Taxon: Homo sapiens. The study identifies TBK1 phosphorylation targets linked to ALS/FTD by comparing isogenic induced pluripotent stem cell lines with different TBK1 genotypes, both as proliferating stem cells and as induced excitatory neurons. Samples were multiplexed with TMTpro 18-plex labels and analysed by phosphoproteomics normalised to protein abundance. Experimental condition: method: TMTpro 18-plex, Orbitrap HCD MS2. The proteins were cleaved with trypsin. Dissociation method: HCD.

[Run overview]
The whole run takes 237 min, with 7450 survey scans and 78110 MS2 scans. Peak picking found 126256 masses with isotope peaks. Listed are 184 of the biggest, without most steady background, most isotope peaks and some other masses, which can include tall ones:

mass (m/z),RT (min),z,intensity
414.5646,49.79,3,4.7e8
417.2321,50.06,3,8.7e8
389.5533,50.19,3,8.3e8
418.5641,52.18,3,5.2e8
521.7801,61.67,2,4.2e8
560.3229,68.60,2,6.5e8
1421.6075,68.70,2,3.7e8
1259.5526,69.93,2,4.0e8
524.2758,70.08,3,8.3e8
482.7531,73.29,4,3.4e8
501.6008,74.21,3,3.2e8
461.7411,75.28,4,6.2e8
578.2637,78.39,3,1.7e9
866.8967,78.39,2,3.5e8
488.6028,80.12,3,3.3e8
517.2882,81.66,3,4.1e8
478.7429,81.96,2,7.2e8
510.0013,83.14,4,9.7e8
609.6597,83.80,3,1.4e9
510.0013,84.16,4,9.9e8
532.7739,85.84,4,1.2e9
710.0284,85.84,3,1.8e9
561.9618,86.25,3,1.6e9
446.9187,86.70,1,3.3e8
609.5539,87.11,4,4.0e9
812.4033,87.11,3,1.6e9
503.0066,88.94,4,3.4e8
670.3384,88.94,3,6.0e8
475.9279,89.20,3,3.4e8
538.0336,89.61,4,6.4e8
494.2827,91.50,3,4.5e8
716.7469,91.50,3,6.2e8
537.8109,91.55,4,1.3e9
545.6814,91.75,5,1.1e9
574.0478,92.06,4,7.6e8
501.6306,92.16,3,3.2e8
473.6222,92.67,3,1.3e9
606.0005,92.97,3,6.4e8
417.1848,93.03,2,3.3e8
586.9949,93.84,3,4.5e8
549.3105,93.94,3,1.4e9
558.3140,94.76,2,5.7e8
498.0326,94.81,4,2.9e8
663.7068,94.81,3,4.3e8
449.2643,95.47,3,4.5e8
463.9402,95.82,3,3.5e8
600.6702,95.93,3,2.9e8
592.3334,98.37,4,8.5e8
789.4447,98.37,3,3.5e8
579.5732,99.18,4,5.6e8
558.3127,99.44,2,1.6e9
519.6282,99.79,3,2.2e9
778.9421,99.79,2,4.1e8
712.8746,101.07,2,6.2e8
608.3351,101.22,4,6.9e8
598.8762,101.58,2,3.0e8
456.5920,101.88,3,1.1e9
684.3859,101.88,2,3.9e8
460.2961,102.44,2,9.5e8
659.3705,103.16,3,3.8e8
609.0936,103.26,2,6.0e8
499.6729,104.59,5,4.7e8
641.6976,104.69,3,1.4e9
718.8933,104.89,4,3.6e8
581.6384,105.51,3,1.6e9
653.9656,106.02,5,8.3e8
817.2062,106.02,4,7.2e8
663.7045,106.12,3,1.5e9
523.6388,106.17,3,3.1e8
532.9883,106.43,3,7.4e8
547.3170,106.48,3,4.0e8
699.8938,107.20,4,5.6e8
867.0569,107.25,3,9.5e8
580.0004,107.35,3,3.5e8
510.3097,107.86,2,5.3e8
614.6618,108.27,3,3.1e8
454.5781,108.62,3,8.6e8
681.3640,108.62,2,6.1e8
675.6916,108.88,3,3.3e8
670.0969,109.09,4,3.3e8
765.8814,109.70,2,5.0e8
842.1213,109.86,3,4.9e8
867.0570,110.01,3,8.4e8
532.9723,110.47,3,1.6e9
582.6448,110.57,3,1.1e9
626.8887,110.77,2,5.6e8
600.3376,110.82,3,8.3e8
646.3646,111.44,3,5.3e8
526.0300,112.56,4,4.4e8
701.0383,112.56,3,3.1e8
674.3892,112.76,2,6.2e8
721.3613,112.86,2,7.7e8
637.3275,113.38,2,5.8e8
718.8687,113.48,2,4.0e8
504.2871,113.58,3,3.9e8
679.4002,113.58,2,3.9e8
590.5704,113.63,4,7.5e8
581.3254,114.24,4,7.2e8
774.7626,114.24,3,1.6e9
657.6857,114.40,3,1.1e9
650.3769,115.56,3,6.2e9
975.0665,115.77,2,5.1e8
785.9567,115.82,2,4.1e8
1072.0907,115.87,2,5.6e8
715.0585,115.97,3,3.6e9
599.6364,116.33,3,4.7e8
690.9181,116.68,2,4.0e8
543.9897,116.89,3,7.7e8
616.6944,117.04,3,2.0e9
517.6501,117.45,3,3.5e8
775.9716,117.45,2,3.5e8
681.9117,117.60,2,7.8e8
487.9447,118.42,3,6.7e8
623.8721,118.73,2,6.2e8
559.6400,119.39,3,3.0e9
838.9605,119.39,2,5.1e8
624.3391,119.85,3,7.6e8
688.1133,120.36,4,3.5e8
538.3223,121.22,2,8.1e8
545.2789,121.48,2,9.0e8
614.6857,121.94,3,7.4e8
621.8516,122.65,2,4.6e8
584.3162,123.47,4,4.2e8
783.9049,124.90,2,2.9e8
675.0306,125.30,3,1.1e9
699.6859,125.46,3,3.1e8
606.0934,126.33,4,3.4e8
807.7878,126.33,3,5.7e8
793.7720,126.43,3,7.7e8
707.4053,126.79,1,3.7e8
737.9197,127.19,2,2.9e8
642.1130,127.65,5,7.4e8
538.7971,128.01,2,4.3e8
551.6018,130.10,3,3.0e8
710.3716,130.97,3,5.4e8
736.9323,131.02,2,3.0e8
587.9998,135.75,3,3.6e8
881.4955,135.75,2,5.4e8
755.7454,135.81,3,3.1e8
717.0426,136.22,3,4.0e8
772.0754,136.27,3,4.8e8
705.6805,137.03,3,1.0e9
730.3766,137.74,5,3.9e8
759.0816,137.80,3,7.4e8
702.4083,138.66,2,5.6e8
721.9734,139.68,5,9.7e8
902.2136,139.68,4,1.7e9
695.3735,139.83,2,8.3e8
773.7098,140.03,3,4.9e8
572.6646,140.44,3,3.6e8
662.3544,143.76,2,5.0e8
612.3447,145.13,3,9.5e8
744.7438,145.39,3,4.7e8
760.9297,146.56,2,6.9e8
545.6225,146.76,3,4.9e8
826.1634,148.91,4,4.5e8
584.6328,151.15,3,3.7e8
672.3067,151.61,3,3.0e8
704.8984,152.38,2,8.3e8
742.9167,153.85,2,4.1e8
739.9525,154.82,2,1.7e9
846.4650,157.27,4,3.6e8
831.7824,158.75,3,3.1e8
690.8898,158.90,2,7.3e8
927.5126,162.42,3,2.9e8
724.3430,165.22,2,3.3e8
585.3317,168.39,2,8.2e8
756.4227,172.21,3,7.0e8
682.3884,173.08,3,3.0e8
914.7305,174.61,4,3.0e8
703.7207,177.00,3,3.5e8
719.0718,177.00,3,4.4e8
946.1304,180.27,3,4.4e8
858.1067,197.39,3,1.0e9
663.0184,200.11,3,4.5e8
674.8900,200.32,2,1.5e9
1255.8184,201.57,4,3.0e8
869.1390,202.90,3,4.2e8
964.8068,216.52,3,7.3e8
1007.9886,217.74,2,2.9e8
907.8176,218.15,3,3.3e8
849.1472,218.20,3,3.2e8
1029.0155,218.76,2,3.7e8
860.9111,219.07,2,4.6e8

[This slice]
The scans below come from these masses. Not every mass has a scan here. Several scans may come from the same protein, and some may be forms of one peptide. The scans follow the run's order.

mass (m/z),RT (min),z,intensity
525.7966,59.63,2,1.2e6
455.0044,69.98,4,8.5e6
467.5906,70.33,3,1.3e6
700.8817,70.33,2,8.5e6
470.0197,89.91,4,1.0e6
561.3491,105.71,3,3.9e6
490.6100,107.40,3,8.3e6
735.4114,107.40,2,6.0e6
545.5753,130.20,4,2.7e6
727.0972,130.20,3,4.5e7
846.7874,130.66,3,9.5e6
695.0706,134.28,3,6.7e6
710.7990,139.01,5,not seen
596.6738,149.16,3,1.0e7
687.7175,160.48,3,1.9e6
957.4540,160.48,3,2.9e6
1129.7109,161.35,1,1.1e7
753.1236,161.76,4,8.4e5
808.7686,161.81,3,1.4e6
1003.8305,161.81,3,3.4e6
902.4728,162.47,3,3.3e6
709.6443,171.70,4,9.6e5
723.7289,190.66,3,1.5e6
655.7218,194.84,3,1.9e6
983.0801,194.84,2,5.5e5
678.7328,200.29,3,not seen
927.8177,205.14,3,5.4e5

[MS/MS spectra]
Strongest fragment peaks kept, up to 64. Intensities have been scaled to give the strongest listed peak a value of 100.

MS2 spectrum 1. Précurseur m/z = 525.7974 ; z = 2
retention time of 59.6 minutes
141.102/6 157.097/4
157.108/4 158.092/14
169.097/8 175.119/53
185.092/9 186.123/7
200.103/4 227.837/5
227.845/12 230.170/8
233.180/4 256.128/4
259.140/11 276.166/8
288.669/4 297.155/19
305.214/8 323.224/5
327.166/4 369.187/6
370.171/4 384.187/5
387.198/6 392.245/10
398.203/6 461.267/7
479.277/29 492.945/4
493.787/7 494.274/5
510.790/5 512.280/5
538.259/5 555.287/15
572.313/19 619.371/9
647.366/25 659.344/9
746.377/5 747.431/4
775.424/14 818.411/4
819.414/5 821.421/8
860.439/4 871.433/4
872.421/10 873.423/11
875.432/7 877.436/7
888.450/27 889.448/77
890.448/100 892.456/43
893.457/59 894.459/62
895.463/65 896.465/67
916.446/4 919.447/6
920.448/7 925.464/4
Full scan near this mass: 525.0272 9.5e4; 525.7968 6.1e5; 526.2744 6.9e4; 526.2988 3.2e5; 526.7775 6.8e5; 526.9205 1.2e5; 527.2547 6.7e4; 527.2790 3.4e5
Proposed peptides:
  [TMTpro]-SSPAQTR | firm
Fragment annotation:
| m/z | ion |
|---|---|
| 175.12 | y1 |
| 276.17 | y2 |
| 572.31 | y5 |
| 659.34 | y6 |
| 392.25 | b1 |
| 479.28 | b2 |
| 647.37 | b4 |
| 775.42 | b5 |
| 157.11 | y1-H2O |
| 158.09 | y1-NH3 |
| 259.14 | y2-NH3 |
| 387.20 | y3-NH3 |
| 555.29 | y5-NH3 |
| 461.27 | b2-H2O |
| 619.37 | a4 |
| 747.43 | a5 |
| 256.13 | internal-SPA |
| 297.16 | internal-PAQ |
| 384.19 | internal-SPAQ |
| 398.20 | internal-PAQT |
| 305.21 | tag ion |

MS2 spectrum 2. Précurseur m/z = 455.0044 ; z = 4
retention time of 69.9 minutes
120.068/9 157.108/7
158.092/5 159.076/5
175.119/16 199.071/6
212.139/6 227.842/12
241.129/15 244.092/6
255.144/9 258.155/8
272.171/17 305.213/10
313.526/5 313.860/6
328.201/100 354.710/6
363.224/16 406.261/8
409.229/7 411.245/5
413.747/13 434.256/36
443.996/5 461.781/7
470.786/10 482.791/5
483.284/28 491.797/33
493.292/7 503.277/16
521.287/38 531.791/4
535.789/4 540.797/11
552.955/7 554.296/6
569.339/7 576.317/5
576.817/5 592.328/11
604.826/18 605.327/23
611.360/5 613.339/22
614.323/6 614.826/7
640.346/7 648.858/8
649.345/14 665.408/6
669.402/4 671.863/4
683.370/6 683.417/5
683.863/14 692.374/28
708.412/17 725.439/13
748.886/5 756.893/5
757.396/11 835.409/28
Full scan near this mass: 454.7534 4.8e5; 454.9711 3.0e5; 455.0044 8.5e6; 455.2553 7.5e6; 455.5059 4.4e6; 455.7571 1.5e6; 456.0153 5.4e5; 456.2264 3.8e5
Proposed peptides:
  [TMTpro]-ESAGADTRPTVRPR | firm
Fragment annotation:
| m/z | ion |
|---|---|
| 175.12 | y1 |
| 272.17 | y2 |
| 725.44 | y6 |
| 363.22 | y6 2+ |
| 491.80 | y8 2+ |
| 328.20 | y8 3+ |
| 613.34 | y11 2+ |
| 409.23 | y11 3+ |
| 648.86 | y12 2+ |
| 692.37 | y13 2+ |
| 434.26 | b1 |
| 521.29 | b2 |
| 592.33 | b3 |
| 649.35 | b4 |
| 835.41 | b6 |
| 157.11 | y1-H2O |
| 158.09 | y1-NH3 |
| 255.14 | y2-NH3 |
| 411.25 | y3-NH3 |
| 611.36 | y5-NH3 |
| 708.41 | y6-NH3 |
| 354.71 | y6-NH3 2+ |
| 482.79 | y8-H2O 2+ |
| 483.28 | y8-NH3 2+ |
| 540.80 | y9-NH3 2+ |
| 576.32 | y10-NH3 2+ |
| 604.83 | y11-NH3 2+ |
| 640.35 | y12-NH3 2+ |
| 683.37 | y13-H2O 2+ |
| 683.86 | y13-NH3 2+ |
| 503.28 | b2-H2O |
| 406.26 | a1 |
| 493.29 | a2 |
| 159.08 | internal-SA |
| 244.09 | internal-GAD |
| 258.16 | internal-TR |
| 305.21 | tag ion |
| 576.82 | y10-NH3 2+ isotope |
| 605.33 | y11-NH3 2+ isotope |

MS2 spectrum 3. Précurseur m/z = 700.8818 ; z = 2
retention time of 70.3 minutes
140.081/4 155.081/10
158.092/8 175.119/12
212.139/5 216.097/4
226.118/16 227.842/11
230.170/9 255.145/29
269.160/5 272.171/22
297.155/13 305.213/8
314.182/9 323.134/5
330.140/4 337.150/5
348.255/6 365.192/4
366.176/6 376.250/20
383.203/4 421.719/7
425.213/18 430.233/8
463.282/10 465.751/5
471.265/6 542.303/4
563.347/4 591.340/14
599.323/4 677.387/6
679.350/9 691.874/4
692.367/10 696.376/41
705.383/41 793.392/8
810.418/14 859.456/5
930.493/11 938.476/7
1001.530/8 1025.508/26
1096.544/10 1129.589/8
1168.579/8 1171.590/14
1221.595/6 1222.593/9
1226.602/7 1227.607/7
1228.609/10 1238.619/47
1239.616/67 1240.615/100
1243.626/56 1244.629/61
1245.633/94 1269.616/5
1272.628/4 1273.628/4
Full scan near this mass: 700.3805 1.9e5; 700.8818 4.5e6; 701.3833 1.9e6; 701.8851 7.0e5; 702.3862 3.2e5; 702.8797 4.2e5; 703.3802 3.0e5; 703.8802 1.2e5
Proposed peptides:
  [TMTpro]-ASQNPGAAQPR | firm
Fragment annotation:
| m/z | ion |
|---|---|
| 175.12 | y1 |
| 272.17 | y2 |
| 471.27 | y4 |
| 542.30 | y5 |
| 599.32 | y6 |
| 696.38 | y7 |
| 810.42 | y8 |
| 938.48 | y9 |
| 1025.51 | y10 |
| 376.25 | b1 |
| 463.28 | b2 |
| 591.34 | b3 |
| 705.38 | b4 |
| 859.46 | b6 |
| 930.49 | b7 |
| 1001.53 | b8 |
| 1129.59 | b9 |
| 158.09 | y1-NH3 |
| 255.15 | y2-NH3 |
| 383.20 | y3-NH3 |
| 679.35 | y7-NH3 |
| 793.39 | y8-NH3 |
| 348.26 | a1 |
| 563.35 | a3 |
| 677.39 | a4 |
| 691.87 | parent-H2O 2+ |
| 692.37 | parent-NH3 2+ |
| 226.12 | internal-PGA |
| 297.16 | internal-AQP |
| 330.14 | internal-SQN |
| 425.21 | internal-PGAAQ |
| 305.21 | tag ion |

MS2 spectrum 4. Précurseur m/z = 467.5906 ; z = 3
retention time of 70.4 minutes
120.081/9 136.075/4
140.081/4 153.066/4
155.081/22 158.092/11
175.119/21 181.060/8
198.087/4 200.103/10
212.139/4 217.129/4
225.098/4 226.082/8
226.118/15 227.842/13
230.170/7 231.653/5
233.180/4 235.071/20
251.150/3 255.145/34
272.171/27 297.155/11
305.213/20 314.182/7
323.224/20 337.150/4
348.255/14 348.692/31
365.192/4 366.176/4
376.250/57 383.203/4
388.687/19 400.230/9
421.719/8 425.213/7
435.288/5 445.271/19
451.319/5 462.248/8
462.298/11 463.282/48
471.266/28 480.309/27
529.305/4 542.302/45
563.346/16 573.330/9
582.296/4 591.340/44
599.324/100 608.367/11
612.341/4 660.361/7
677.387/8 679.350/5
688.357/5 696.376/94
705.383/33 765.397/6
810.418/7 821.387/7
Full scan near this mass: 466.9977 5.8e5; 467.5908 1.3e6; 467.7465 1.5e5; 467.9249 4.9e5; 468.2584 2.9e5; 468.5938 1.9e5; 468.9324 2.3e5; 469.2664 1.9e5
The same neutral mass as scan 3, in a different charge state and at about the same time. Recurring here: scan 3's b4, y1, y2, y4, y5, y6, y7 and y8.
Proposed peptides:
  [TMTpro]-ASQNPGAAQPR | firm
Fragment annotation:
| m/z | ion |
|---|---|
| 175.12 | y1 |
| 272.17 | y2 |
| 400.23 | y3 |
| 471.27 | y4 |
| 542.30 | y5 |
| 599.32 | y6 |
| 696.38 | y7 |
| 348.69 | y7 2+ |
| 810.42 | y8 |
| 376.25 | b1 |
| 463.28 | b2 |
| 591.34 | b3 |
| 705.38 | b4 |
| 158.09 | y1-NH3 |
| 255.15 | y2-NH3 |
| 383.20 | y3-NH3 |
| 582.30 | y6-NH3 |
| 679.35 | y7-NH3 |
| 445.27 | b2-H2O |
| 573.33 | b3-H2O |
| 688.36 | b4-NH3 |
| 348.26 | a1 |
| 435.29 | a2 |
| 563.35 | a3 |
| 677.39 | a4 |
| 155.08 | internal-PG |
| 200.10 | internal-AQ |
| 226.12 | internal-QP |
| 297.16 | internal-AQP |
| 425.21 | internal-PGAAQ |
| 305.21 | tag ion |

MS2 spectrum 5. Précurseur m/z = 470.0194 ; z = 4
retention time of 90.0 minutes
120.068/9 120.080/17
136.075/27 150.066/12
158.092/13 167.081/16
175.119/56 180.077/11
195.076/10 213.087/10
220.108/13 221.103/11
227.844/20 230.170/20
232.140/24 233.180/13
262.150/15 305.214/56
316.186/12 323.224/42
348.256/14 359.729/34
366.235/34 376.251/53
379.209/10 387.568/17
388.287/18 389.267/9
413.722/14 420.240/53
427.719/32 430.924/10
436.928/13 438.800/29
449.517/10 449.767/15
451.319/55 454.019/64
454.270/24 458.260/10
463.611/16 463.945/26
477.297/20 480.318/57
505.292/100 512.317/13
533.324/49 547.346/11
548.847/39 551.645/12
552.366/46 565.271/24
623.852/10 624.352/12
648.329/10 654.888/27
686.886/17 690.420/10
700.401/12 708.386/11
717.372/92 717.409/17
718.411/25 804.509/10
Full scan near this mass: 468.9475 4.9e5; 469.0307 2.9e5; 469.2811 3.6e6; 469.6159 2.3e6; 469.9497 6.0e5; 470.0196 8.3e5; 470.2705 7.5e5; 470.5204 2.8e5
Proposed peptides:
  [TMTpro]-AEPDHM[Oxidation]VLGK[TMTpro]R | firm
Fragment annotation:
| m/z | ion |
|---|---|
| 175.12 | y1 |
| 389.27 | y4 2+ |
| 438.80 | y5 2+ |
| 512.32 | y6 2+ |
| 387.57 | y7 3+ |
| 686.89 | y9 2+ |
| 458.26 | y9 3+ |
| 376.25 | b1 |
| 505.29 | b2 |
| 717.37 | b4 |
| 427.72 | b5 2+ |
| 158.09 | y1-NH3 |
| 480.32 | y6-CH4SO 2+ |
| 654.89 | y9-CH4SO 2+ |
| 348.26 | a1 |
| 477.30 | a2 |
| 454.02 | parent-CH4SO 4+ |
| 305.21 | tag ion |
| 454.27 | parent-CH4SO 4+ isotope |

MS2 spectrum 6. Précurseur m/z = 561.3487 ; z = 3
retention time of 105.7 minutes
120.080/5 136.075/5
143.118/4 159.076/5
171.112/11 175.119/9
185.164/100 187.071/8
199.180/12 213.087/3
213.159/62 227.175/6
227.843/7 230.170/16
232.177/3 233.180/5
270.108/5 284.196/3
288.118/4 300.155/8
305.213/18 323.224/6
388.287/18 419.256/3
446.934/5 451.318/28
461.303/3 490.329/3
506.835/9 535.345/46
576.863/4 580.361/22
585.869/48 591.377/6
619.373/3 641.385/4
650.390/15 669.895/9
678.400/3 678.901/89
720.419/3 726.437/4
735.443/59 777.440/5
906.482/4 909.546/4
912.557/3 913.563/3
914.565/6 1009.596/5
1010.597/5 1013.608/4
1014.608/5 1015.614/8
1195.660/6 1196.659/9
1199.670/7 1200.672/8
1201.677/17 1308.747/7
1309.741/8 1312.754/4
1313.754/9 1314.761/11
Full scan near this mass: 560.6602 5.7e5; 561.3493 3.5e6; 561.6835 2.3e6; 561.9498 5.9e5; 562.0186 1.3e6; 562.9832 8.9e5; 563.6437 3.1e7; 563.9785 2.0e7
Proposed peptides:
  VLLGETGK[TMTpro]EK[TMTpro] | firm
Fragment annotation:
| m/z | ion |
|---|---|
| 451.32 | y1 |
| 580.36 | y2 |
| 506.84 | y3 2+ |
| 535.35 | y4 2+ |
| 585.87 | y5 2+ |
| 650.39 | y6 2+ |
| 678.90 | y7 2+ |
| 735.44 | y8 2+ |
| 213.16 | b2 |
| 576.86 | y5-H2O 2+ |
| 641.39 | y6-H2O 2+ |
| 669.90 | y7-H2O 2+ |
| 726.44 | y8-H2O 2+ |
| 185.16 | a2 |
| 143.12 | internal-LG-CO |
| 159.08 | internal-TG |
| 171.11 | internal-LG |
| 187.07 | internal-GE |
| 199.18 | internal-LL-CO |
| 227.18 | internal-LL |
| 270.11 | internal-GET-H2O |
| 284.20 | internal-LLG |
| 288.12 | internal-GET |
| 300.16 | internal-LGE |
| 490.33 | internal-GK[TMTpro] |
| 591.38 | internal-TGK[TMTpro] |
| 619.37 | internal-GK[TMTpro]E |
| 720.42 | internal-ETGK[TMTpro] |
| 305.21 | tag ion |

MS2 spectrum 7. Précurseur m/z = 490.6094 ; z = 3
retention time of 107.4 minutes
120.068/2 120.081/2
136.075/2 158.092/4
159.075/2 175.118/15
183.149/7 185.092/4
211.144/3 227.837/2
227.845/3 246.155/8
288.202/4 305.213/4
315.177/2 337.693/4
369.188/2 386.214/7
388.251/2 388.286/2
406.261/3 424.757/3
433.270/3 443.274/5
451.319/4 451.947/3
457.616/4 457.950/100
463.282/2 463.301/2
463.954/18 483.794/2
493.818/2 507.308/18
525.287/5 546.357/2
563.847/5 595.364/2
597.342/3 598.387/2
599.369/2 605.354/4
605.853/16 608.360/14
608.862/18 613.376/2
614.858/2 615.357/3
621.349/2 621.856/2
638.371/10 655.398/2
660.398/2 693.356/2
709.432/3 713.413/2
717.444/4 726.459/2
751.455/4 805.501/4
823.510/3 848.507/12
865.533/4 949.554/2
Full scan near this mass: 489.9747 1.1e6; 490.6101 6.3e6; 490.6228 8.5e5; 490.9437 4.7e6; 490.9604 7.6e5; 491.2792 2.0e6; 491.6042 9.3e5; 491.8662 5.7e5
Proposed peptides:
  [TMTpro]-TTPILRAS[Phospho]AR | firm
Fragment annotation:
| m/z | ion |
|---|---|
| 175.12 | y1 |
| 246.16 | y2 |
| 406.26 | b1 |
| 507.31 | b2 |
| 717.44 | b4 |
| 493.82 | b6 2+ |
| 158.09 | y1-NH3 |
| 315.18 | y3-H3PO4 |
| 386.21 | y4-H3PO4 |
| 655.40 | y6-H3PO4 |
| 865.53 | y8-H3PO4 |
| 433.27 | y8-H3PO4 2+ |
| 483.79 | y9-H3PO4 2+ |
| 563.85 | b8-H3PO4 2+ |
| 599.37 | b9-H3PO4 2+ |
| 457.95 | parent-H3PO4 3+ |
| 183.15 | internal-PI-CO |
| 211.14 | internal-PI |
| 305.21 | tag ion |

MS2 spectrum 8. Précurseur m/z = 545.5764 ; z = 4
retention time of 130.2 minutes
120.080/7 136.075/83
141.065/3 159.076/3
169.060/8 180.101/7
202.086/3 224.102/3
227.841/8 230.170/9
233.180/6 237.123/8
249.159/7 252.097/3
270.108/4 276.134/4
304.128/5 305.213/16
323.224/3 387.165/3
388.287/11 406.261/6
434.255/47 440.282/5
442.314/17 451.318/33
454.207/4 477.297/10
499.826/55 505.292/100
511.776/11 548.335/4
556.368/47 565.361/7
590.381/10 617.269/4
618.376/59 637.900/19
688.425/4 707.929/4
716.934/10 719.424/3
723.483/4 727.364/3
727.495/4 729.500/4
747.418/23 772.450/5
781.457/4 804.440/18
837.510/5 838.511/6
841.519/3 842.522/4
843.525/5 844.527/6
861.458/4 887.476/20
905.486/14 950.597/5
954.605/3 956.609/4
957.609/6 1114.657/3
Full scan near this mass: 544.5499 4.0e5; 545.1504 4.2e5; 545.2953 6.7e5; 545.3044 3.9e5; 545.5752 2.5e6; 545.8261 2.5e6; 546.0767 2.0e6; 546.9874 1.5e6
Proposed peptides:
  [TMTpro]-EAIEGTYIDK[TMTpro]K[TMTpro] | firm
Fragment annotation:
| m/z | ion |
|---|---|
| 451.32 | y1 |
| 442.31 | y2 2+ |
| 499.83 | y3 2+ |
| 556.37 | y4 2+ |
| 637.90 | y5 2+ |
| 688.43 | y6 2+ |
| 716.93 | y7 2+ |
| 781.46 | y8 2+ |
| 434.26 | b1 |
| 505.29 | b2 |
| 618.38 | b3 |
| 747.42 | b4 |
| 804.44 | b5 |
| 905.49 | b6 |
| 707.93 | y7-H2O 2+ |
| 772.45 | y8-H2O 2+ |
| 887.48 | b6-H2O |
| 406.26 | a1 |
| 477.30 | a2 |
| 590.38 | a3 |
| 719.42 | a4 |
| 141.07 | internal-GT-H2O |
| 159.08 | internal-GT |
| 548.34 | internal-DK[TMTpro] |
| 136.08 | Imm-Y |
| 305.21 | tag ion |

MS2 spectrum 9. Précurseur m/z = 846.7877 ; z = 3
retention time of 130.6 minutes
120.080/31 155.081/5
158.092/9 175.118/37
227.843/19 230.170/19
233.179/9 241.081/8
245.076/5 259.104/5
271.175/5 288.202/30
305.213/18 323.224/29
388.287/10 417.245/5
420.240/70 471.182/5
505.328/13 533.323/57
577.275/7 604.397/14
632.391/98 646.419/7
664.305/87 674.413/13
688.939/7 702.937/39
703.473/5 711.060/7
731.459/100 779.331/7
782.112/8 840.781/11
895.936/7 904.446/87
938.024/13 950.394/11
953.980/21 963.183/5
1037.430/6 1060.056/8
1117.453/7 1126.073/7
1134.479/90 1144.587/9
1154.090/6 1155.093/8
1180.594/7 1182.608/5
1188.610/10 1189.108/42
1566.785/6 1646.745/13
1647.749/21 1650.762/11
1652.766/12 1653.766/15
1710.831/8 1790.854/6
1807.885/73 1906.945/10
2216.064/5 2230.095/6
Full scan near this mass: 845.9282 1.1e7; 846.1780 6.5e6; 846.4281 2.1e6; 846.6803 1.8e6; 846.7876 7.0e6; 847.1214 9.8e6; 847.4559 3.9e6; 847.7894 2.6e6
Proposed peptides:
  [TMTpro]-DLVVPGSK[TMTpro]PSGNDSC[Carbamidomethyl]ELR | firm
Fragment annotation:
| m/z | ion |
|---|---|
| 175.12 | y1 |
| 288.20 | y2 |
| 417.25 | y3 |
| 577.28 | y4 |
| 664.31 | y5 |
| 779.33 | y6 |
| 950.39 | y8 |
| 1037.43 | y9 |
| 1134.48 | y10 |
| 1566.79 | y11 |
| 1710.83 | y13 |
| 1807.89 | y14 |
| 904.45 | y14 2+ |
| 1906.95 | y15 |
| 953.98 | y15 2+ |
| 1060.06 | y17 2+ |
| 420.24 | b1 |
| 533.32 | b2 |
| 632.39 | b3 |
| 731.46 | b4 |
| 702.94 | b8 2+ |
| 938.02 | b13 2+ |
| 1126.07 | b16 2+ |
| 1182.61 | b17 2+ |
| 158.09 | y1-NH3 |
| 271.18 | y2-NH3 |
| 1117.45 | y10-NH3 |
| 1790.85 | y14-NH3 |
| 895.94 | y14-NH3 2+ |
| 505.33 | a2 |
| 604.40 | a3 |
| 840.78 | parent-H2O 3+ |
| 155.08 | internal-PG |
| 259.10 | internal-SGN |
| 471.18 | internal-PSGND |
| 674.41 | internal-PGSK[TMTpro] |
| 305.21 | tag ion |

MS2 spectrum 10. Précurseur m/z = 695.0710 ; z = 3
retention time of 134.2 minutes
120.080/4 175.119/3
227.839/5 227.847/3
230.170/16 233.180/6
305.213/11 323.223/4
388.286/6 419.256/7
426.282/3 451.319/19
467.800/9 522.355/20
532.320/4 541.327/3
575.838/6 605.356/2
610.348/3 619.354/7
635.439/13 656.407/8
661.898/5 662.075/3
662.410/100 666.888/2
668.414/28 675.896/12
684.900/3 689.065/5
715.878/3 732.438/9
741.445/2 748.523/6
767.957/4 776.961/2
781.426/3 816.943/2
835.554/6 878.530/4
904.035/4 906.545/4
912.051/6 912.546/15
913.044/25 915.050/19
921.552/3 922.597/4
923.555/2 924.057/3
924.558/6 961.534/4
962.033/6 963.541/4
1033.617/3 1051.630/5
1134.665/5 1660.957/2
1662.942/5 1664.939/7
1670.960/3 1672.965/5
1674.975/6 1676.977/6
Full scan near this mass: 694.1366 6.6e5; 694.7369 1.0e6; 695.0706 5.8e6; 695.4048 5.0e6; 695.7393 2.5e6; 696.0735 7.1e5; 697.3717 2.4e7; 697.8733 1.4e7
Proposed peptides:
  [TMTpro]-NK[TMTpro]T[Phospho]ESSLLAK[TMTpro] | firm
Fragment annotation:
| m/z | ion |
|---|---|
| 451.32 | y1 |
| 522.36 | y2 |
| 635.44 | y3 |
| 748.52 | y4 |
| 835.55 | y5 |
| 1051.63 | y7 |
| 1664.94 | y9 |
| 419.26 | b1 |
| 426.28 | b2 2+ |
| 781.43 | b8 2+ |
| 816.94 | b9 2+ |
| 1033.62 | y7-H2O |
| 1134.67 | y8-H3PO4 |
| 467.80 | b3-H3PO4 2+ |
| 532.32 | b4-H3PO4 2+ |
| 575.84 | b5-H3PO4 2+ |
| 619.35 | b6-H3PO4 2+ |
| 675.90 | b7-H3PO4 2+ |
| 715.88 | b7-H2O 2+ |
| 732.44 | b8-H3PO4 2+ |
| 767.96 | b9-H3PO4 2+ |
| 662.41 | parent-H3PO4 3+ |
| 689.07 | parent-H2O 3+ |
| 305.21 | tag ion |

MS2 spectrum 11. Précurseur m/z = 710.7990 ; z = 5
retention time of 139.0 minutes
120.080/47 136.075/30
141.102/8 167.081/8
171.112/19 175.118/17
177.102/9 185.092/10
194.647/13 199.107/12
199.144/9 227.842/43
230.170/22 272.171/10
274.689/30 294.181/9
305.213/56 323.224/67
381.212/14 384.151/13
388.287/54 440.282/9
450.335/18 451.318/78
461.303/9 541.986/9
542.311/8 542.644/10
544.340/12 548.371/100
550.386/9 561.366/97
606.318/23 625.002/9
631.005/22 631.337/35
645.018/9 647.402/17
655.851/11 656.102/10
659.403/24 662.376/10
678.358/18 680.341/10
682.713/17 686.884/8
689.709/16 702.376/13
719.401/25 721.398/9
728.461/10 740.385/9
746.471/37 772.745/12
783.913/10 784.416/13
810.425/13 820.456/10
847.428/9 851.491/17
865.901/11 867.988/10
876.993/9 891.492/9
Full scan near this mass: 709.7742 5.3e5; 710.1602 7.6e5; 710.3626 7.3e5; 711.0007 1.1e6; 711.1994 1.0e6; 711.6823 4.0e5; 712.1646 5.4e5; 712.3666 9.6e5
Proposed peptides: not identified

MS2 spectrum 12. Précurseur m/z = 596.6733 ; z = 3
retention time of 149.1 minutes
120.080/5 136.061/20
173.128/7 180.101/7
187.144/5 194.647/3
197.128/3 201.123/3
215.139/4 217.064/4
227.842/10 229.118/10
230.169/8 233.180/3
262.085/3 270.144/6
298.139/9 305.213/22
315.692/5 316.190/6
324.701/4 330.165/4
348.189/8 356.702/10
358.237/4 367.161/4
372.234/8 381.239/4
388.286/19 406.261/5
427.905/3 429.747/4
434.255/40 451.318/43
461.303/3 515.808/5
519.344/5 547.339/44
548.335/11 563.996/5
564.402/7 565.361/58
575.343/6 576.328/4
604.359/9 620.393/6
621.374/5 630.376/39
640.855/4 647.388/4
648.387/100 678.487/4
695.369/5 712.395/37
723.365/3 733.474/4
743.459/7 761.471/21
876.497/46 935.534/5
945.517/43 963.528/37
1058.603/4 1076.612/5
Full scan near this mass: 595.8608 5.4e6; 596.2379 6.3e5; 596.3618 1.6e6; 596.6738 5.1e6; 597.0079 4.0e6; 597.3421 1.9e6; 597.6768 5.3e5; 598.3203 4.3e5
Proposed peptides:
  [TMTpro]-ELTIDSIM[Oxidation]NK[TMTpro] | firm
Fragment annotation:
| m/z | ion |
|---|---|
| 451.32 | y1 |
| 565.36 | y2 |
| 712.40 | y3 |
| 356.70 | y3 2+ |
| 434.26 | b1 |
| 547.34 | b2 |
| 648.39 | b3 |
| 761.47 | b4 |
| 876.50 | b5 |
| 963.53 | b6 |
| 1076.61 | b7 |
| 548.34 | y2-NH3 |
| 695.37 | y3-NH3 |
| 324.70 | y3-CH4SO 2+ |
| 348.19 | y3-NH3 2+ |
| 630.38 | b3-H2O |
| 743.46 | b4-H2O |
| 945.52 | b6-H2O |
| 1058.60 | b7-H2O |
| 406.26 | a1 |
| 519.34 | a2 |
| 620.39 | a3 |
| 733.47 | a4 |
| 935.53 | a6 |
| 575.34 | parent-CH4SO 3+ |
| 173.13 | internal-SI-CO |
| 187.14 | internal-LT-CO |
| 197.13 | internal-LT-H2O |
| 201.12 | internal-SI |
| 215.14 | internal-LT |
| 229.12 | internal-ID |
| 262.09 | internal-M[Oxidation]N |
| 330.17 | internal-TID |
| 305.21 | tag ion |

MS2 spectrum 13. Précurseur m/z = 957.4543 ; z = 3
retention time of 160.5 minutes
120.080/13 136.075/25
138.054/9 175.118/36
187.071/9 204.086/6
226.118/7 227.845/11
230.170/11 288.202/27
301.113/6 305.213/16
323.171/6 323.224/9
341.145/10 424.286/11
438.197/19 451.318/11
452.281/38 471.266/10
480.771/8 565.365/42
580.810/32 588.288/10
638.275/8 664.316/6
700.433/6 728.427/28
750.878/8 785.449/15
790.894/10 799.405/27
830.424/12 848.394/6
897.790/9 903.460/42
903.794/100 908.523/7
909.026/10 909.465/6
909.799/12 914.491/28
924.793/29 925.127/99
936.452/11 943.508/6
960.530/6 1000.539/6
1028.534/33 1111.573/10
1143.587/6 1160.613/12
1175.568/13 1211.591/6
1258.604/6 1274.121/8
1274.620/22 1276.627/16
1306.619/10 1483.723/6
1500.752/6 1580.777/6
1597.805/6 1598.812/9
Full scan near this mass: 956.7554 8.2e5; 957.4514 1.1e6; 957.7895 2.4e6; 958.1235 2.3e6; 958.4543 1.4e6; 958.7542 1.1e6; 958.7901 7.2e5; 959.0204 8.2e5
Proposed peptides:
  [TMTpro]-FLYGENM[Oxidation]PPQDAEIGYRNS[Phospho]LR | firm
Fragment annotation:
| m/z | ion |
|---|---|
| 175.12 | y1 |
| 288.20 | y2 |
| 848.39 | y14 2+ |
| 452.28 | b1 |
| 565.37 | b2 |
| 728.43 | b3 |
| 785.45 | b4 |
| 914.49 | b5 |
| 1028.53 | b6 |
| 1175.57 | b7 |
| 471.27 | y4-H3PO4 |
| 960.53 | y8-H3PO4 |
| 480.77 | y8-H3PO4 2+ |
| 1160.61 | y10-H3PO4 |
| 580.81 | y10-H3PO4 2+ |
| 1500.75 | y13-H3PO4 |
| 750.88 | y13-H3PO4 2+ |
| 1597.81 | y14-H3PO4 |
| 799.41 | y14-H3PO4 2+ |
| 1111.57 | b7-CH4SO |
| 424.29 | a1 |
| 700.43 | a3 |
| 1000.54 | a6 |
| 924.79 | parent-H3PO4 3+ |
| 187.07 | internal-GE |
| 226.12 | internal-PQ |
| 301.11 | internal-GEN |
| 323.17 | internal-PPQ |
| 341.15 | internal-PQD |
| 438.20 | internal-PPQD |
| 638.28 | internal-PPQDAE |
| 120.08 | Imm-F |
| 136.08 | Imm-Y |
| 305.21 | tag ion |
| 1598.81 | y14-H3PO4 isotope |

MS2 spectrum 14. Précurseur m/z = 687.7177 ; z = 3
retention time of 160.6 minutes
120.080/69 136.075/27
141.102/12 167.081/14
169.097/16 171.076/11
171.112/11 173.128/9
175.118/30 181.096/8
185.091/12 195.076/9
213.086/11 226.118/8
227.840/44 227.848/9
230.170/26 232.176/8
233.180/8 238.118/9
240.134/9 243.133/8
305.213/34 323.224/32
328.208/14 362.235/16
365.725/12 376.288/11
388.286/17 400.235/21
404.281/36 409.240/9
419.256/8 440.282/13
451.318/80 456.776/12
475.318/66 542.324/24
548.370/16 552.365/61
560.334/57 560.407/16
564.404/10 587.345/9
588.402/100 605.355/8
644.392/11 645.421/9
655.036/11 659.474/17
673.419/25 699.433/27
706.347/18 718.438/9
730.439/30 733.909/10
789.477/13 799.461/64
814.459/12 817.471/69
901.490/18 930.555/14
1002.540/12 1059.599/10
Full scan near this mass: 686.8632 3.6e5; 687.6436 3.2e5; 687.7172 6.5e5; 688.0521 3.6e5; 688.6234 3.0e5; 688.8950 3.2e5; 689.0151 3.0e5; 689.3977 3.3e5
Proposed peptides:
  [TMTpro]-GPTLGSIETSDFTK[TMTpro] | firm
Fragment annotation:
| m/z | ion |
|---|---|
| 451.32 | y1 |
| 552.37 | y2 |
| 699.43 | y3 |
| 814.46 | y4 |
| 901.49 | y5 |
| 1002.54 | y6 |
| 362.24 | b1 |
| 560.33 | b3 |
| 673.42 | b4 |
| 730.44 | b5 |
| 817.47 | b6 |
| 930.56 | b7 |
| 1059.60 | b8 |
| 542.32 | b3-H2O |
| 799.46 | b6-H2O |
| 645.42 | a4 |
| 789.48 | a6 |
| 171.11 | internal-LG |
| 243.13 | internal-IE |
| 120.08 | Imm-F |
| 305.21 | tag ion |

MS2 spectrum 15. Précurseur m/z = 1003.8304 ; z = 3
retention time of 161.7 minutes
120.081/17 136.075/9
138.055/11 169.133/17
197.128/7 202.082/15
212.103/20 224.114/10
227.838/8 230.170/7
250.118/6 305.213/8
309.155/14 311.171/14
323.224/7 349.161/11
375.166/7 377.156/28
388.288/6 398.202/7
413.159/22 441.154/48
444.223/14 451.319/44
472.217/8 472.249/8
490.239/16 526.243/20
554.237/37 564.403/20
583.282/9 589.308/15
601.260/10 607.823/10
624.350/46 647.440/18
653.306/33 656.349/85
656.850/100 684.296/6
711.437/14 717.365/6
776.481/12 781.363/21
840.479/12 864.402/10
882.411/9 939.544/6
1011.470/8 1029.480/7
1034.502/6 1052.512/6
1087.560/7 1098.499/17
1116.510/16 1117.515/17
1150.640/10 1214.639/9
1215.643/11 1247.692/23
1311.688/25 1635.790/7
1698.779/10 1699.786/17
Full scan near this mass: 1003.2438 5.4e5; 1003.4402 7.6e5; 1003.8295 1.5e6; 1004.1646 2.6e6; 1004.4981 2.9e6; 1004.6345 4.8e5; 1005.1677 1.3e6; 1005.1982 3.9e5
Proposed peptides:
  [Acetyl]-M[Oxidation]NHIVQTFSPVNSGQPPNYEM[Oxidation]LK[TMTpro] | firm
Fragment annotation:
| m/z | ion |
|---|---|
| 451.32 | y1 |
| 564.40 | y2 |
| 711.44 | y3 |
| 840.48 | y4 |
| 1214.64 | y7 |
| 607.82 | y7 2+ |
| 1311.69 | y8 |
| 656.35 | y8 2+ |
| 441.15 | b3 |
| 554.24 | b4 |
| 653.31 | b5 |
| 781.36 | b6 |
| 882.41 | b7 |
| 1029.48 | b8 |
| 1116.51 | b9 |
| 1698.78 | b15 |
| 647.44 | y3-CH4SO |
| 776.48 | y4-CH4SO |
| 939.54 | y5-CH4SO |
| 1150.64 | y7-CH4SO |
| 1247.69 | y8-CH4SO |
| 624.35 | y8-CH4SO 2+ |
| 377.16 | b3-CH4SO |
| 490.24 | b4-CH4SO |
| 589.31 | b5-CH4SO |
| 717.37 | b6-CH4SO |
| 864.40 | b7-H2O |
| 1011.47 | b8-H2O |
| 1052.51 | b9-CH4SO |
| 1098.50 | b9-H2O |
| 413.16 | a3 |
| 526.24 | a4 |
| 169.13 | internal-PV-CO |
| 197.13 | internal-PV |
| 202.08 | internal-NS |
| 212.10 | internal-PN |
| 309.16 | internal-PPN |
| 311.17 | internal-PVN |
| 375.17 | internal-PNY |
| 398.20 | internal-SPVN |
| 472.22 | internal-PPNY |
| 583.28 | internal-PVNSGQ |
| 601.26 | internal-PPNYE |
| 120.08 | Imm-F |
| 136.08 | Imm-Y |
| 305.21 | tag ion |
| 656.85 | y8 2+ isotope |
| 1117.52 | b9 isotope |
| 1215.64 | y7 isotope |
| 1699.79 | b15 isotope |

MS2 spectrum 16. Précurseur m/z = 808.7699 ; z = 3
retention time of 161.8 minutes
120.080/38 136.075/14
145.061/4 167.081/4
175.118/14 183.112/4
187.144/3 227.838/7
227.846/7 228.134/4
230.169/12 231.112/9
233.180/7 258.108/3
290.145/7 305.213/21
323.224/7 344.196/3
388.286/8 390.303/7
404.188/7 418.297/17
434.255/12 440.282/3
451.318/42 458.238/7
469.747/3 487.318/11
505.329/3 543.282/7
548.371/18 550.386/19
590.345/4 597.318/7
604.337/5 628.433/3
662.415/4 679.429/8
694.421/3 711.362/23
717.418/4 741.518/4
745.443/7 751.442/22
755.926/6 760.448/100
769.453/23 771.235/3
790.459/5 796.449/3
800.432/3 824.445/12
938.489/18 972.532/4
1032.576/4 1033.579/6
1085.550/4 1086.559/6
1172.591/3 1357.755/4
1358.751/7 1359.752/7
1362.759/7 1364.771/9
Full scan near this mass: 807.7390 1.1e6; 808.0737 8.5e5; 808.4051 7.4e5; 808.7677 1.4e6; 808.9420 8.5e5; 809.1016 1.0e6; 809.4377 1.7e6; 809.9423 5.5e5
Proposed peptides:
  [TMTpro]-EYNLNFSGSSTIQEVK[TMTpro] | firm
Fragment annotation:
| m/z | ion |
|---|---|
| 451.32 | y1 |
| 550.39 | y2 |
| 679.43 | y3 |
| 434.26 | b1 |
| 597.32 | b2 |
| 711.36 | b3 |
| 824.45 | b4 |
| 938.49 | b5 |
| 1085.55 | b6 |
| 1172.59 | b7 |
| 790.46 | y4-NH3 |
| 796.45 | a4 |
| 120.08 | Imm-F |
| 136.08 | Imm-Y |
| 305.21 | tag ion |

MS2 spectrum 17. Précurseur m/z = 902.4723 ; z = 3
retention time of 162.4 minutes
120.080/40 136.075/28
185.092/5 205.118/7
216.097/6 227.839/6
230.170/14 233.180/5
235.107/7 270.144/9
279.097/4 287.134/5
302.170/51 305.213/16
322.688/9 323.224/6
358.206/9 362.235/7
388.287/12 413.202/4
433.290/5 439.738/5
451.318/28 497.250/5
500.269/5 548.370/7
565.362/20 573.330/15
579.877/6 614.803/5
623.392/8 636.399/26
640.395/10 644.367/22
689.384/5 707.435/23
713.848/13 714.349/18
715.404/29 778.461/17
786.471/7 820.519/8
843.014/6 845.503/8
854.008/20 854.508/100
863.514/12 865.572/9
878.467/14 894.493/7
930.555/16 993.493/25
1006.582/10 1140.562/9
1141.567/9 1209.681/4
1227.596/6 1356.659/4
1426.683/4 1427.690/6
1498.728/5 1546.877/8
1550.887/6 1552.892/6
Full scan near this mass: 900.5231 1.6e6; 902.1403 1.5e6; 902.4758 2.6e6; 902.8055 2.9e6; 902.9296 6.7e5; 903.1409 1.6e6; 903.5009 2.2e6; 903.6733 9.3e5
Proposed peptides:
  [TMTpro]-GPNAAYDFSQAATTGELAANK[TMTpro] | firm
Fragment annotation:
| m/z | ion |
|---|---|
| 451.32 | y1 |
| 565.36 | y2 |
| 636.40 | y3 |
| 707.44 | y4 |
| 820.52 | y5 |
| 1006.58 | y7 |
| 362.24 | b1 |
| 573.33 | b3 |
| 644.37 | b4 |
| 715.40 | b5 |
| 878.47 | b6 |
| 993.49 | b7 |
| 1140.56 | b8 |
| 1227.60 | b9 |
| 1426.68 | b11 |
| 287.13 | internal-SQA |
| 120.08 | Imm-F |
| 136.08 | Imm-Y |
| 305.21 | tag ion |
| 1141.57 | b8 isotope |
| 1427.69 | b11 isotope |

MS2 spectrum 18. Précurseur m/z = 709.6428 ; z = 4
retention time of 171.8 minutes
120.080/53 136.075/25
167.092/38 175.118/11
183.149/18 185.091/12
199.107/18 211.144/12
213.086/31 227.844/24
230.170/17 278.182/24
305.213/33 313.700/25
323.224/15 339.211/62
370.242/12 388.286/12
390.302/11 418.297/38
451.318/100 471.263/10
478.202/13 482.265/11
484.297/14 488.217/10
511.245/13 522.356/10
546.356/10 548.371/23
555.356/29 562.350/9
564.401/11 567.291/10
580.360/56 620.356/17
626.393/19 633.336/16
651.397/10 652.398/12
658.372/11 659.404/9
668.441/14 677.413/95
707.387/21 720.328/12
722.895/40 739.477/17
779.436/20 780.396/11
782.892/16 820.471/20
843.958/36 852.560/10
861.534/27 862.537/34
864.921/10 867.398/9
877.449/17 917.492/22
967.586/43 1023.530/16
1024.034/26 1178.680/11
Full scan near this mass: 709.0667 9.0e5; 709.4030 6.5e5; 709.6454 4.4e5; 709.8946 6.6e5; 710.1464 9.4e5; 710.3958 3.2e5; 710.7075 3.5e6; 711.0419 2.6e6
Proposed peptides:
  [TMTpro]-LHAIIDPNHEIEFPDIPEK[TMTpro] | firm
Fragment annotation:
| m/z | ion |
|---|---|
| 451.32 | y1 |
| 580.36 | y2 |
| 677.41 | y3 |
| 339.21 | y3 2+ |
| 418.30 | b1 |
| 555.36 | b2 |
| 278.18 | b2 2+ |
| 626.39 | b3 |
| 313.70 | b3 2+ |
| 739.48 | b4 |
| 370.24 | b4 2+ |
| 852.56 | b5 |
| 967.59 | b6 |
| 484.30 | b6 2+ |
| 1178.68 | b8 |
| 658.37 | b9 2+ |
| 722.90 | b10 2+ |
| 482.27 | b10 3+ |
| 779.44 | b11 2+ |
| 843.96 | b12 2+ |
| 917.49 | b13 2+ |
| 1023.53 | b15 2+ |
| 562.35 | y2-H2O |
| 659.40 | y3-H2O |
| 877.45 | y12-H2O 2+ |
| 390.30 | a1 |
| 183.15 | internal-IP-CO |
| 185.09 | internal-DP-CO |
| 211.14 | internal-IP |
| 213.09 | internal-DP |
| 478.20 | internal-PNHE |
| 720.33 | internal-PNHEIE |
| 120.08 | Imm-F |
| 305.21 | tag ion |
| 1024.03 | b15 2+ isotope |

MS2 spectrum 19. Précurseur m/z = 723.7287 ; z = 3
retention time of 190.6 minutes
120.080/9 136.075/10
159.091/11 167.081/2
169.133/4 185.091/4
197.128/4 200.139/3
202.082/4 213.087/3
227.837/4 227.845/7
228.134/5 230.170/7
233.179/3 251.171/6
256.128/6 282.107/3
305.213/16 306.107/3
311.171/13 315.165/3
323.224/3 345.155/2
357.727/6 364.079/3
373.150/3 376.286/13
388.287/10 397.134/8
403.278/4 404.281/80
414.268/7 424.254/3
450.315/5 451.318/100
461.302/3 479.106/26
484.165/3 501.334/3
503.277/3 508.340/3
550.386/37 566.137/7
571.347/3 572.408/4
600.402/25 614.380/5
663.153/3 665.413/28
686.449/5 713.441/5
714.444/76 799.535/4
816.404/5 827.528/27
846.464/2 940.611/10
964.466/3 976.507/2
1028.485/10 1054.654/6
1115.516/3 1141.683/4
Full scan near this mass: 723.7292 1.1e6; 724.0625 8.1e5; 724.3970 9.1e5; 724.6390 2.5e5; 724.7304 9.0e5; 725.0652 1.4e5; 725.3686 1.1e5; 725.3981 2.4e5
Proposed peptides:
  [TMTpro]-VPVNLLNSPDC[Trioxidation]DVK[TMTpro] | good
Fragment annotation:
| m/z | ion |
|---|---|
| 451.32 | y1 |
| 550.39 | y2 |
| 665.41 | y3 |
| 816.40 | y4 |
| 1028.49 | y6 |
| 1115.52 | y7 |
| 404.28 | b1 |
| 501.33 | b2 |
| 600.40 | b3 |
| 714.44 | b4 |
| 827.53 | b5 |
| 940.61 | b6 |
| 1054.65 | b7 |
| 1141.68 | b8 |
| 376.29 | a1 |
| 572.41 | a3 |
| 686.45 | a4 |
| 799.54 | a5 |
| 167.08 | internal-SP-H2O |
| 169.13 | internal-PV-CO |
| 185.09 | internal-SP |
| 197.13 | internal-PV |
| 200.14 | internal-NL-CO |
| 202.08 | internal-NS |
| 213.09 | internal-PD |
| 228.13 | internal-NL |
| 311.17 | internal-PVN |
| 315.17 | internal-LNS |
| 364.08 | internal-PDC[Trioxidation] |
| 424.25 | internal-PVNL |
| 479.11 | internal-PDC[Trioxidation]D |
| 305.21 | tag ion |

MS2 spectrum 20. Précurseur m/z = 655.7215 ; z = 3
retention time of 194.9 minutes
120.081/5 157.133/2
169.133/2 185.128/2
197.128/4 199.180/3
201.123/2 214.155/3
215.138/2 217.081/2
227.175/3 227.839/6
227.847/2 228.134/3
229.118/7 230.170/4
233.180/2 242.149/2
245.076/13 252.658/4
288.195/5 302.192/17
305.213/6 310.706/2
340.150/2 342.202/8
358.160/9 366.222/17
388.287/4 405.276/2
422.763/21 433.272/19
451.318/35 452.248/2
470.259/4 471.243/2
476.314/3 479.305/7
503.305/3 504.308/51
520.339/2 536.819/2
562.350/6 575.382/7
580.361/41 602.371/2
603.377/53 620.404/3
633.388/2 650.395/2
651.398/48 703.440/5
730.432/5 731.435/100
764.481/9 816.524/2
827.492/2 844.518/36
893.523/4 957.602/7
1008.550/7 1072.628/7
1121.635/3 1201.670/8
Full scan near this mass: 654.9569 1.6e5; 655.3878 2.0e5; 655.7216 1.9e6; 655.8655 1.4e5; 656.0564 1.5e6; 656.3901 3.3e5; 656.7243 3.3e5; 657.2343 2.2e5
Proposed peptides:
  [TMTpro]-QAVQILDELAEK[TMTpro] | firm
Fragment annotation:
| m/z | ion |
|---|---|
| 451.32 | y1 |
| 580.36 | y2 |
| 651.40 | y3 |
| 764.48 | y4 |
| 893.52 | y5 |
| 1008.55 | y6 |
| 1121.64 | y7 |
| 433.27 | b1 |
| 504.31 | b2 |
| 603.38 | b3 |
| 731.44 | b4 |
| 844.52 | b5 |
| 957.60 | b6 |
| 1072.63 | b7 |
| 1201.67 | b8 |
| 562.35 | y2-H2O |
| 633.39 | y3-H2O |
| 827.49 | b5-NH3 |
| 405.28 | a1 |
| 476.31 | a2 |
| 575.38 | a3 |
| 703.44 | a4 |
| 816.52 | a5 |
| 157.13 | internal-LA-CO |
| 185.13 | internal-LA |
| 199.18 | internal-IL-CO |
| 201.12 | internal-LD-CO |
| 214.16 | internal-QI-CO |
| 217.08 | internal-DE-CO |
| 227.18 | internal-IL |
| 228.13 | internal-VQ |
| 229.12 | internal-LD |
| 242.15 | internal-QI |
| 245.08 | internal-DE |
| 340.15 | internal-LDE-H2O |
| 342.20 | internal-ILD |
| 358.16 | internal-LDE |
| 470.26 | internal-QILD |
| 471.24 | internal-ILDE |
| 305.21 | tag ion |

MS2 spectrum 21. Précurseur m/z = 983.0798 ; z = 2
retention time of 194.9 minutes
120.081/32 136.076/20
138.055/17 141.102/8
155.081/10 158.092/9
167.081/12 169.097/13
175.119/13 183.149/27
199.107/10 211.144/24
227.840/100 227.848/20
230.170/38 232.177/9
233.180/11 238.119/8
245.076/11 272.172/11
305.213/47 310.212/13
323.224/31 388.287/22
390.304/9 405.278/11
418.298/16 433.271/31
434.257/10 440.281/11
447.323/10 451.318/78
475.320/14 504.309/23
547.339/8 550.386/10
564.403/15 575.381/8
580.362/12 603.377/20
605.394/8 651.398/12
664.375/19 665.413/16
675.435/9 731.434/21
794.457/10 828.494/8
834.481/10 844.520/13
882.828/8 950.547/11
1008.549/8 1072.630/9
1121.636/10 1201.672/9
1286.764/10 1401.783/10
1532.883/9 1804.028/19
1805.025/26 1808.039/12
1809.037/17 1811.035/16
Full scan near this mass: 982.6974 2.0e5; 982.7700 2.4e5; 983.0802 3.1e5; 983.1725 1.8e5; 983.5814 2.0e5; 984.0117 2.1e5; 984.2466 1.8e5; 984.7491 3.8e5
The same neutral mass as scan 20, in a different charge state and at about the same time. The peaks in common include scan 20's b5, b7, b8, y1, y2, y3, y6 and y7.
Proposed peptides:
  [TMTpro]-QAVQILDELAEK[TMTpro] | firm
Fragment annotation:
| m/z | ion |
|---|---|
| 451.32 | y1 |
| 580.36 | y2 |
| 651.40 | y3 |
| 1008.55 | y6 |
| 1121.64 | y7 |
| 1532.88 | y11 |
| 433.27 | b1 |
| 504.31 | b2 |
| 603.38 | b3 |
| 731.43 | b4 |
| 844.52 | b5 |
| 1072.63 | b7 |
| 1201.67 | b8 |
| 405.28 | a1 |
| 575.38 | a3 |
| 305.21 | tag ion |

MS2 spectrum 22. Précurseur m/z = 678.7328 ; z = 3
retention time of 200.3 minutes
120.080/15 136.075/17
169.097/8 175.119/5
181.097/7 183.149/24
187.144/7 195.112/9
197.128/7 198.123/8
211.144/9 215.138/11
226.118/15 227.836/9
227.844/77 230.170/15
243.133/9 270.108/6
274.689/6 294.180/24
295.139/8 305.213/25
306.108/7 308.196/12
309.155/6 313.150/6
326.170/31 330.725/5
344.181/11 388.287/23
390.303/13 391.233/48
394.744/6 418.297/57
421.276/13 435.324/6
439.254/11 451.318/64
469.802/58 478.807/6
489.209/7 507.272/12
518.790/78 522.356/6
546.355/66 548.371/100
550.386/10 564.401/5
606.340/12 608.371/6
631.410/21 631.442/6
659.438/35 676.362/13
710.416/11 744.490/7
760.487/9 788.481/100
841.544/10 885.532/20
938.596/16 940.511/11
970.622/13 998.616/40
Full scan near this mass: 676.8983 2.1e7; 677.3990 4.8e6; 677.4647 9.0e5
Proposed peptides:
  [TMTpro]-IQLEPLPPLT[Phospho]PK[TMTpro] | firm
Fragment annotation:
| m/z | ion |
|---|---|
| 451.32 | y1 |
| 548.37 | y2 |
| 274.69 | y2 2+ |
| 518.79 | y6 2+ |
| 418.30 | b1 |
| 546.36 | b2 |
| 659.44 | b3 |
| 788.48 | b4 |
| 885.53 | b5 |
| 998.62 | b6 |
| 631.41 | y3-H3PO4 |
| 744.49 | y4-H3PO4 |
| 841.54 | y5-H3PO4 |
| 421.28 | y5-H3PO4 2+ |
| 938.60 | y6-H3PO4 |
| 469.80 | y6-H3PO4 2+ |
| 390.30 | a1 |
| 631.44 | a3 |
| 760.49 | a4 |
| 970.62 | a6 |
| 183.15 | internal-PL-CO |
| 195.11 | internal-PP |
| 211.14 | internal-PL |
| 215.14 | internal-LE-CO |
| 243.13 | internal-LE |
| 308.20 | internal-PLP |
| 489.21 | internal-PPLT[Phospho] |
| 305.21 | tag ion |

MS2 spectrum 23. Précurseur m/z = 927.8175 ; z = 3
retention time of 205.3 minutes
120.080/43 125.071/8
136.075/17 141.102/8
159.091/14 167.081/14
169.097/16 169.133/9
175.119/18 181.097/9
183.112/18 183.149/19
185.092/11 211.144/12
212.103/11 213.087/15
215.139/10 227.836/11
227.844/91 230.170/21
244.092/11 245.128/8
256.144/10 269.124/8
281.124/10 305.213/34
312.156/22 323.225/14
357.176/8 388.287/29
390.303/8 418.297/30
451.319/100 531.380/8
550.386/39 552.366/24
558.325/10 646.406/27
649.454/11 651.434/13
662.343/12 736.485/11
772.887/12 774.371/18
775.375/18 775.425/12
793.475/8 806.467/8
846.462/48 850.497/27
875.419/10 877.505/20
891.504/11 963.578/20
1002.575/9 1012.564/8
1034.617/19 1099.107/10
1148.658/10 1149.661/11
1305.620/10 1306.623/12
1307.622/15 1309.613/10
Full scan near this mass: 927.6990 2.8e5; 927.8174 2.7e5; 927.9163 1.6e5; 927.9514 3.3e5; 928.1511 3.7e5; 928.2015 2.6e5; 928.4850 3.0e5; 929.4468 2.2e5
Proposed peptides:
  [TMTpro]-LIDFGIANQM[Oxidation]QPDT[Phospho]TSVVK[TMTpro] | fair
  [TMTpro]-LIDFGIANQM[Oxidation]QPDTT[Phospho]SVVK[TMTpro] | speculative
Fragment annotation for the leading candidate:
| m/z | ion |
|---|---|
| 451.32 | y1 |
| 550.39 | y2 |
| 649.45 | y3 |
| 736.49 | y4 |
| 418.30 | b1 |
| 531.38 | b2 |
| 646.41 | b3 |
| 793.48 | b4 |
| 850.50 | b5 |
| 963.58 | b6 |
| 1034.62 | b7 |
| 1148.66 | b8 |
| 390.30 | a1 |
| 120.08 | Imm-F |
| 305.21 | tag ion |
| 1149.66 | b8 isotope |

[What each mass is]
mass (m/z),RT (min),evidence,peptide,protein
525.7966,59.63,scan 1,[TMTpro]-SSPAQTR,FAF1 (or a close relative)
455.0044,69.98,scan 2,[TMTpro]-ESAGADTRPTVRPR,NDUFS3
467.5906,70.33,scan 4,[TMTpro]-ASQNPGAAQPR,MAGED1
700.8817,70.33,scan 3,[TMTpro]-ASQNPGAAQPR,MAGED1
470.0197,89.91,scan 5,[TMTpro]-AEPDHM[Oxidation]VLGK[TMTpro]R,IARS1
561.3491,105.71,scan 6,VLLGETGK[TMTpro]EK[TMTpro],RPS11
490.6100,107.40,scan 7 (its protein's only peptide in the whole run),[TMTpro]-TTPILRAS[Phospho]AR,NCAPD2 (rests on one peptide)
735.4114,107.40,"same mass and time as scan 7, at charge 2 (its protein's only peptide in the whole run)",[TMTpro]-TTPILRAS[Phospho]AR,NCAPD2 (rests on one peptide)
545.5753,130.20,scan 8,[TMTpro]-EAIEGTYIDK[TMTpro]K[TMTpro],RPS11
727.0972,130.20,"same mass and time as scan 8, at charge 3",[TMTpro]-EAIEGTYIDK[TMTpro]K[TMTpro],RPS11
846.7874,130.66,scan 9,[TMTpro]-DLVVPGSK[TMTpro]PSGNDSC[Carbamidomethyl]ELR,TTK
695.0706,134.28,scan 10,[TMTpro]-NK[TMTpro]T[Phospho]ESSLLAK[TMTpro],TTK
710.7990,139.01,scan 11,not assigned,-
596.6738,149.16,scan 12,[TMTpro]-ELTIDSIM[Oxidation]NK[TMTpro],TTK
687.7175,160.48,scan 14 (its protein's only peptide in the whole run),[TMTpro]-GPTLGSIETSDFTK[TMTpro],UBE2J2 (rests on one peptide)
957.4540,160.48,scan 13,[TMTpro]-FLYGENM[Oxidation]PPQDAEIGYRNS[Phospho]LR,TTK
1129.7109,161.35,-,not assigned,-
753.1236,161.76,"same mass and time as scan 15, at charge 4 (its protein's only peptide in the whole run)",[Acetyl]-M[Oxidation]NHIVQTFSPVNSGQPPNYEM[Oxidation]LK[TMTpro],IFITM2 (rests on one peptide)
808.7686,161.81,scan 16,[TMTpro]-EYNLNFSGSSTIQEVK[TMTpro],FAF1
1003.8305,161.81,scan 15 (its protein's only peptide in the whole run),[Acetyl]-M[Oxidation]NHIVQTFSPVNSGQPPNYEM[Oxidation]LK[TMTpro],IFITM2 (rests on one peptide)
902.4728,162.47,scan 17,[TMTpro]-GPNAAYDFSQAATTGELAANK[TMTpro],MAGED1
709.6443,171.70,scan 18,[TMTpro]-LHAIIDPNHEIEFPDIPEK[TMTpro],TTK
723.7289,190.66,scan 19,[TMTpro]-VPVNLLNSPDC[Trioxidation]DVK[TMTpro],TTK
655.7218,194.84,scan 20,[TMTpro]-QAVQILDELAEK[TMTpro],SH3GL1
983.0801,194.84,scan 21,[TMTpro]-QAVQILDELAEK[TMTpro],SH3GL1
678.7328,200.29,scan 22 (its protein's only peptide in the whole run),[TMTpro]-IQLEPLPPLT[Phospho]PK[TMTpro],TUT7 (rests on one peptide)
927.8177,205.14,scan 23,[TMTpro]-LIDFGIANQM[Oxidation]QPDT[Phospho]TSVVK[TMTpro] (site uncertain),TTK

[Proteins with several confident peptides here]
- Scans 1 and 16: 2 peptides of FAS-associated factor 1 (FAF1, Q9UNN5). These scans cover residues 206-221 and 269-275 of its 650 residues. 1 of the peptides could also come from a close relative.
- Scans 3, 4 and 17: 2 peptides of Melanoma-associated antigen D1 (MAGED1, Q9Y5V3). These scans cover residues 121-141 and 456-466 of its 778 residues.
- Scans 6 and 8: 2 peptides of Small ribosomal subunit protein uS17 (RPS11, P62280). These scans cover residues 23-32 and 49-59 of its 158 residues.
- Scans 9, 10, 12, 13, 18, 19 and 23: 7 peptides of Dual specificity protein kinase TTK (TTK, P33981). These scans cover residues 10-19, 240-260, 274-287, 308-325, 358-367, 662-680 and 744-762 of its 857 residues.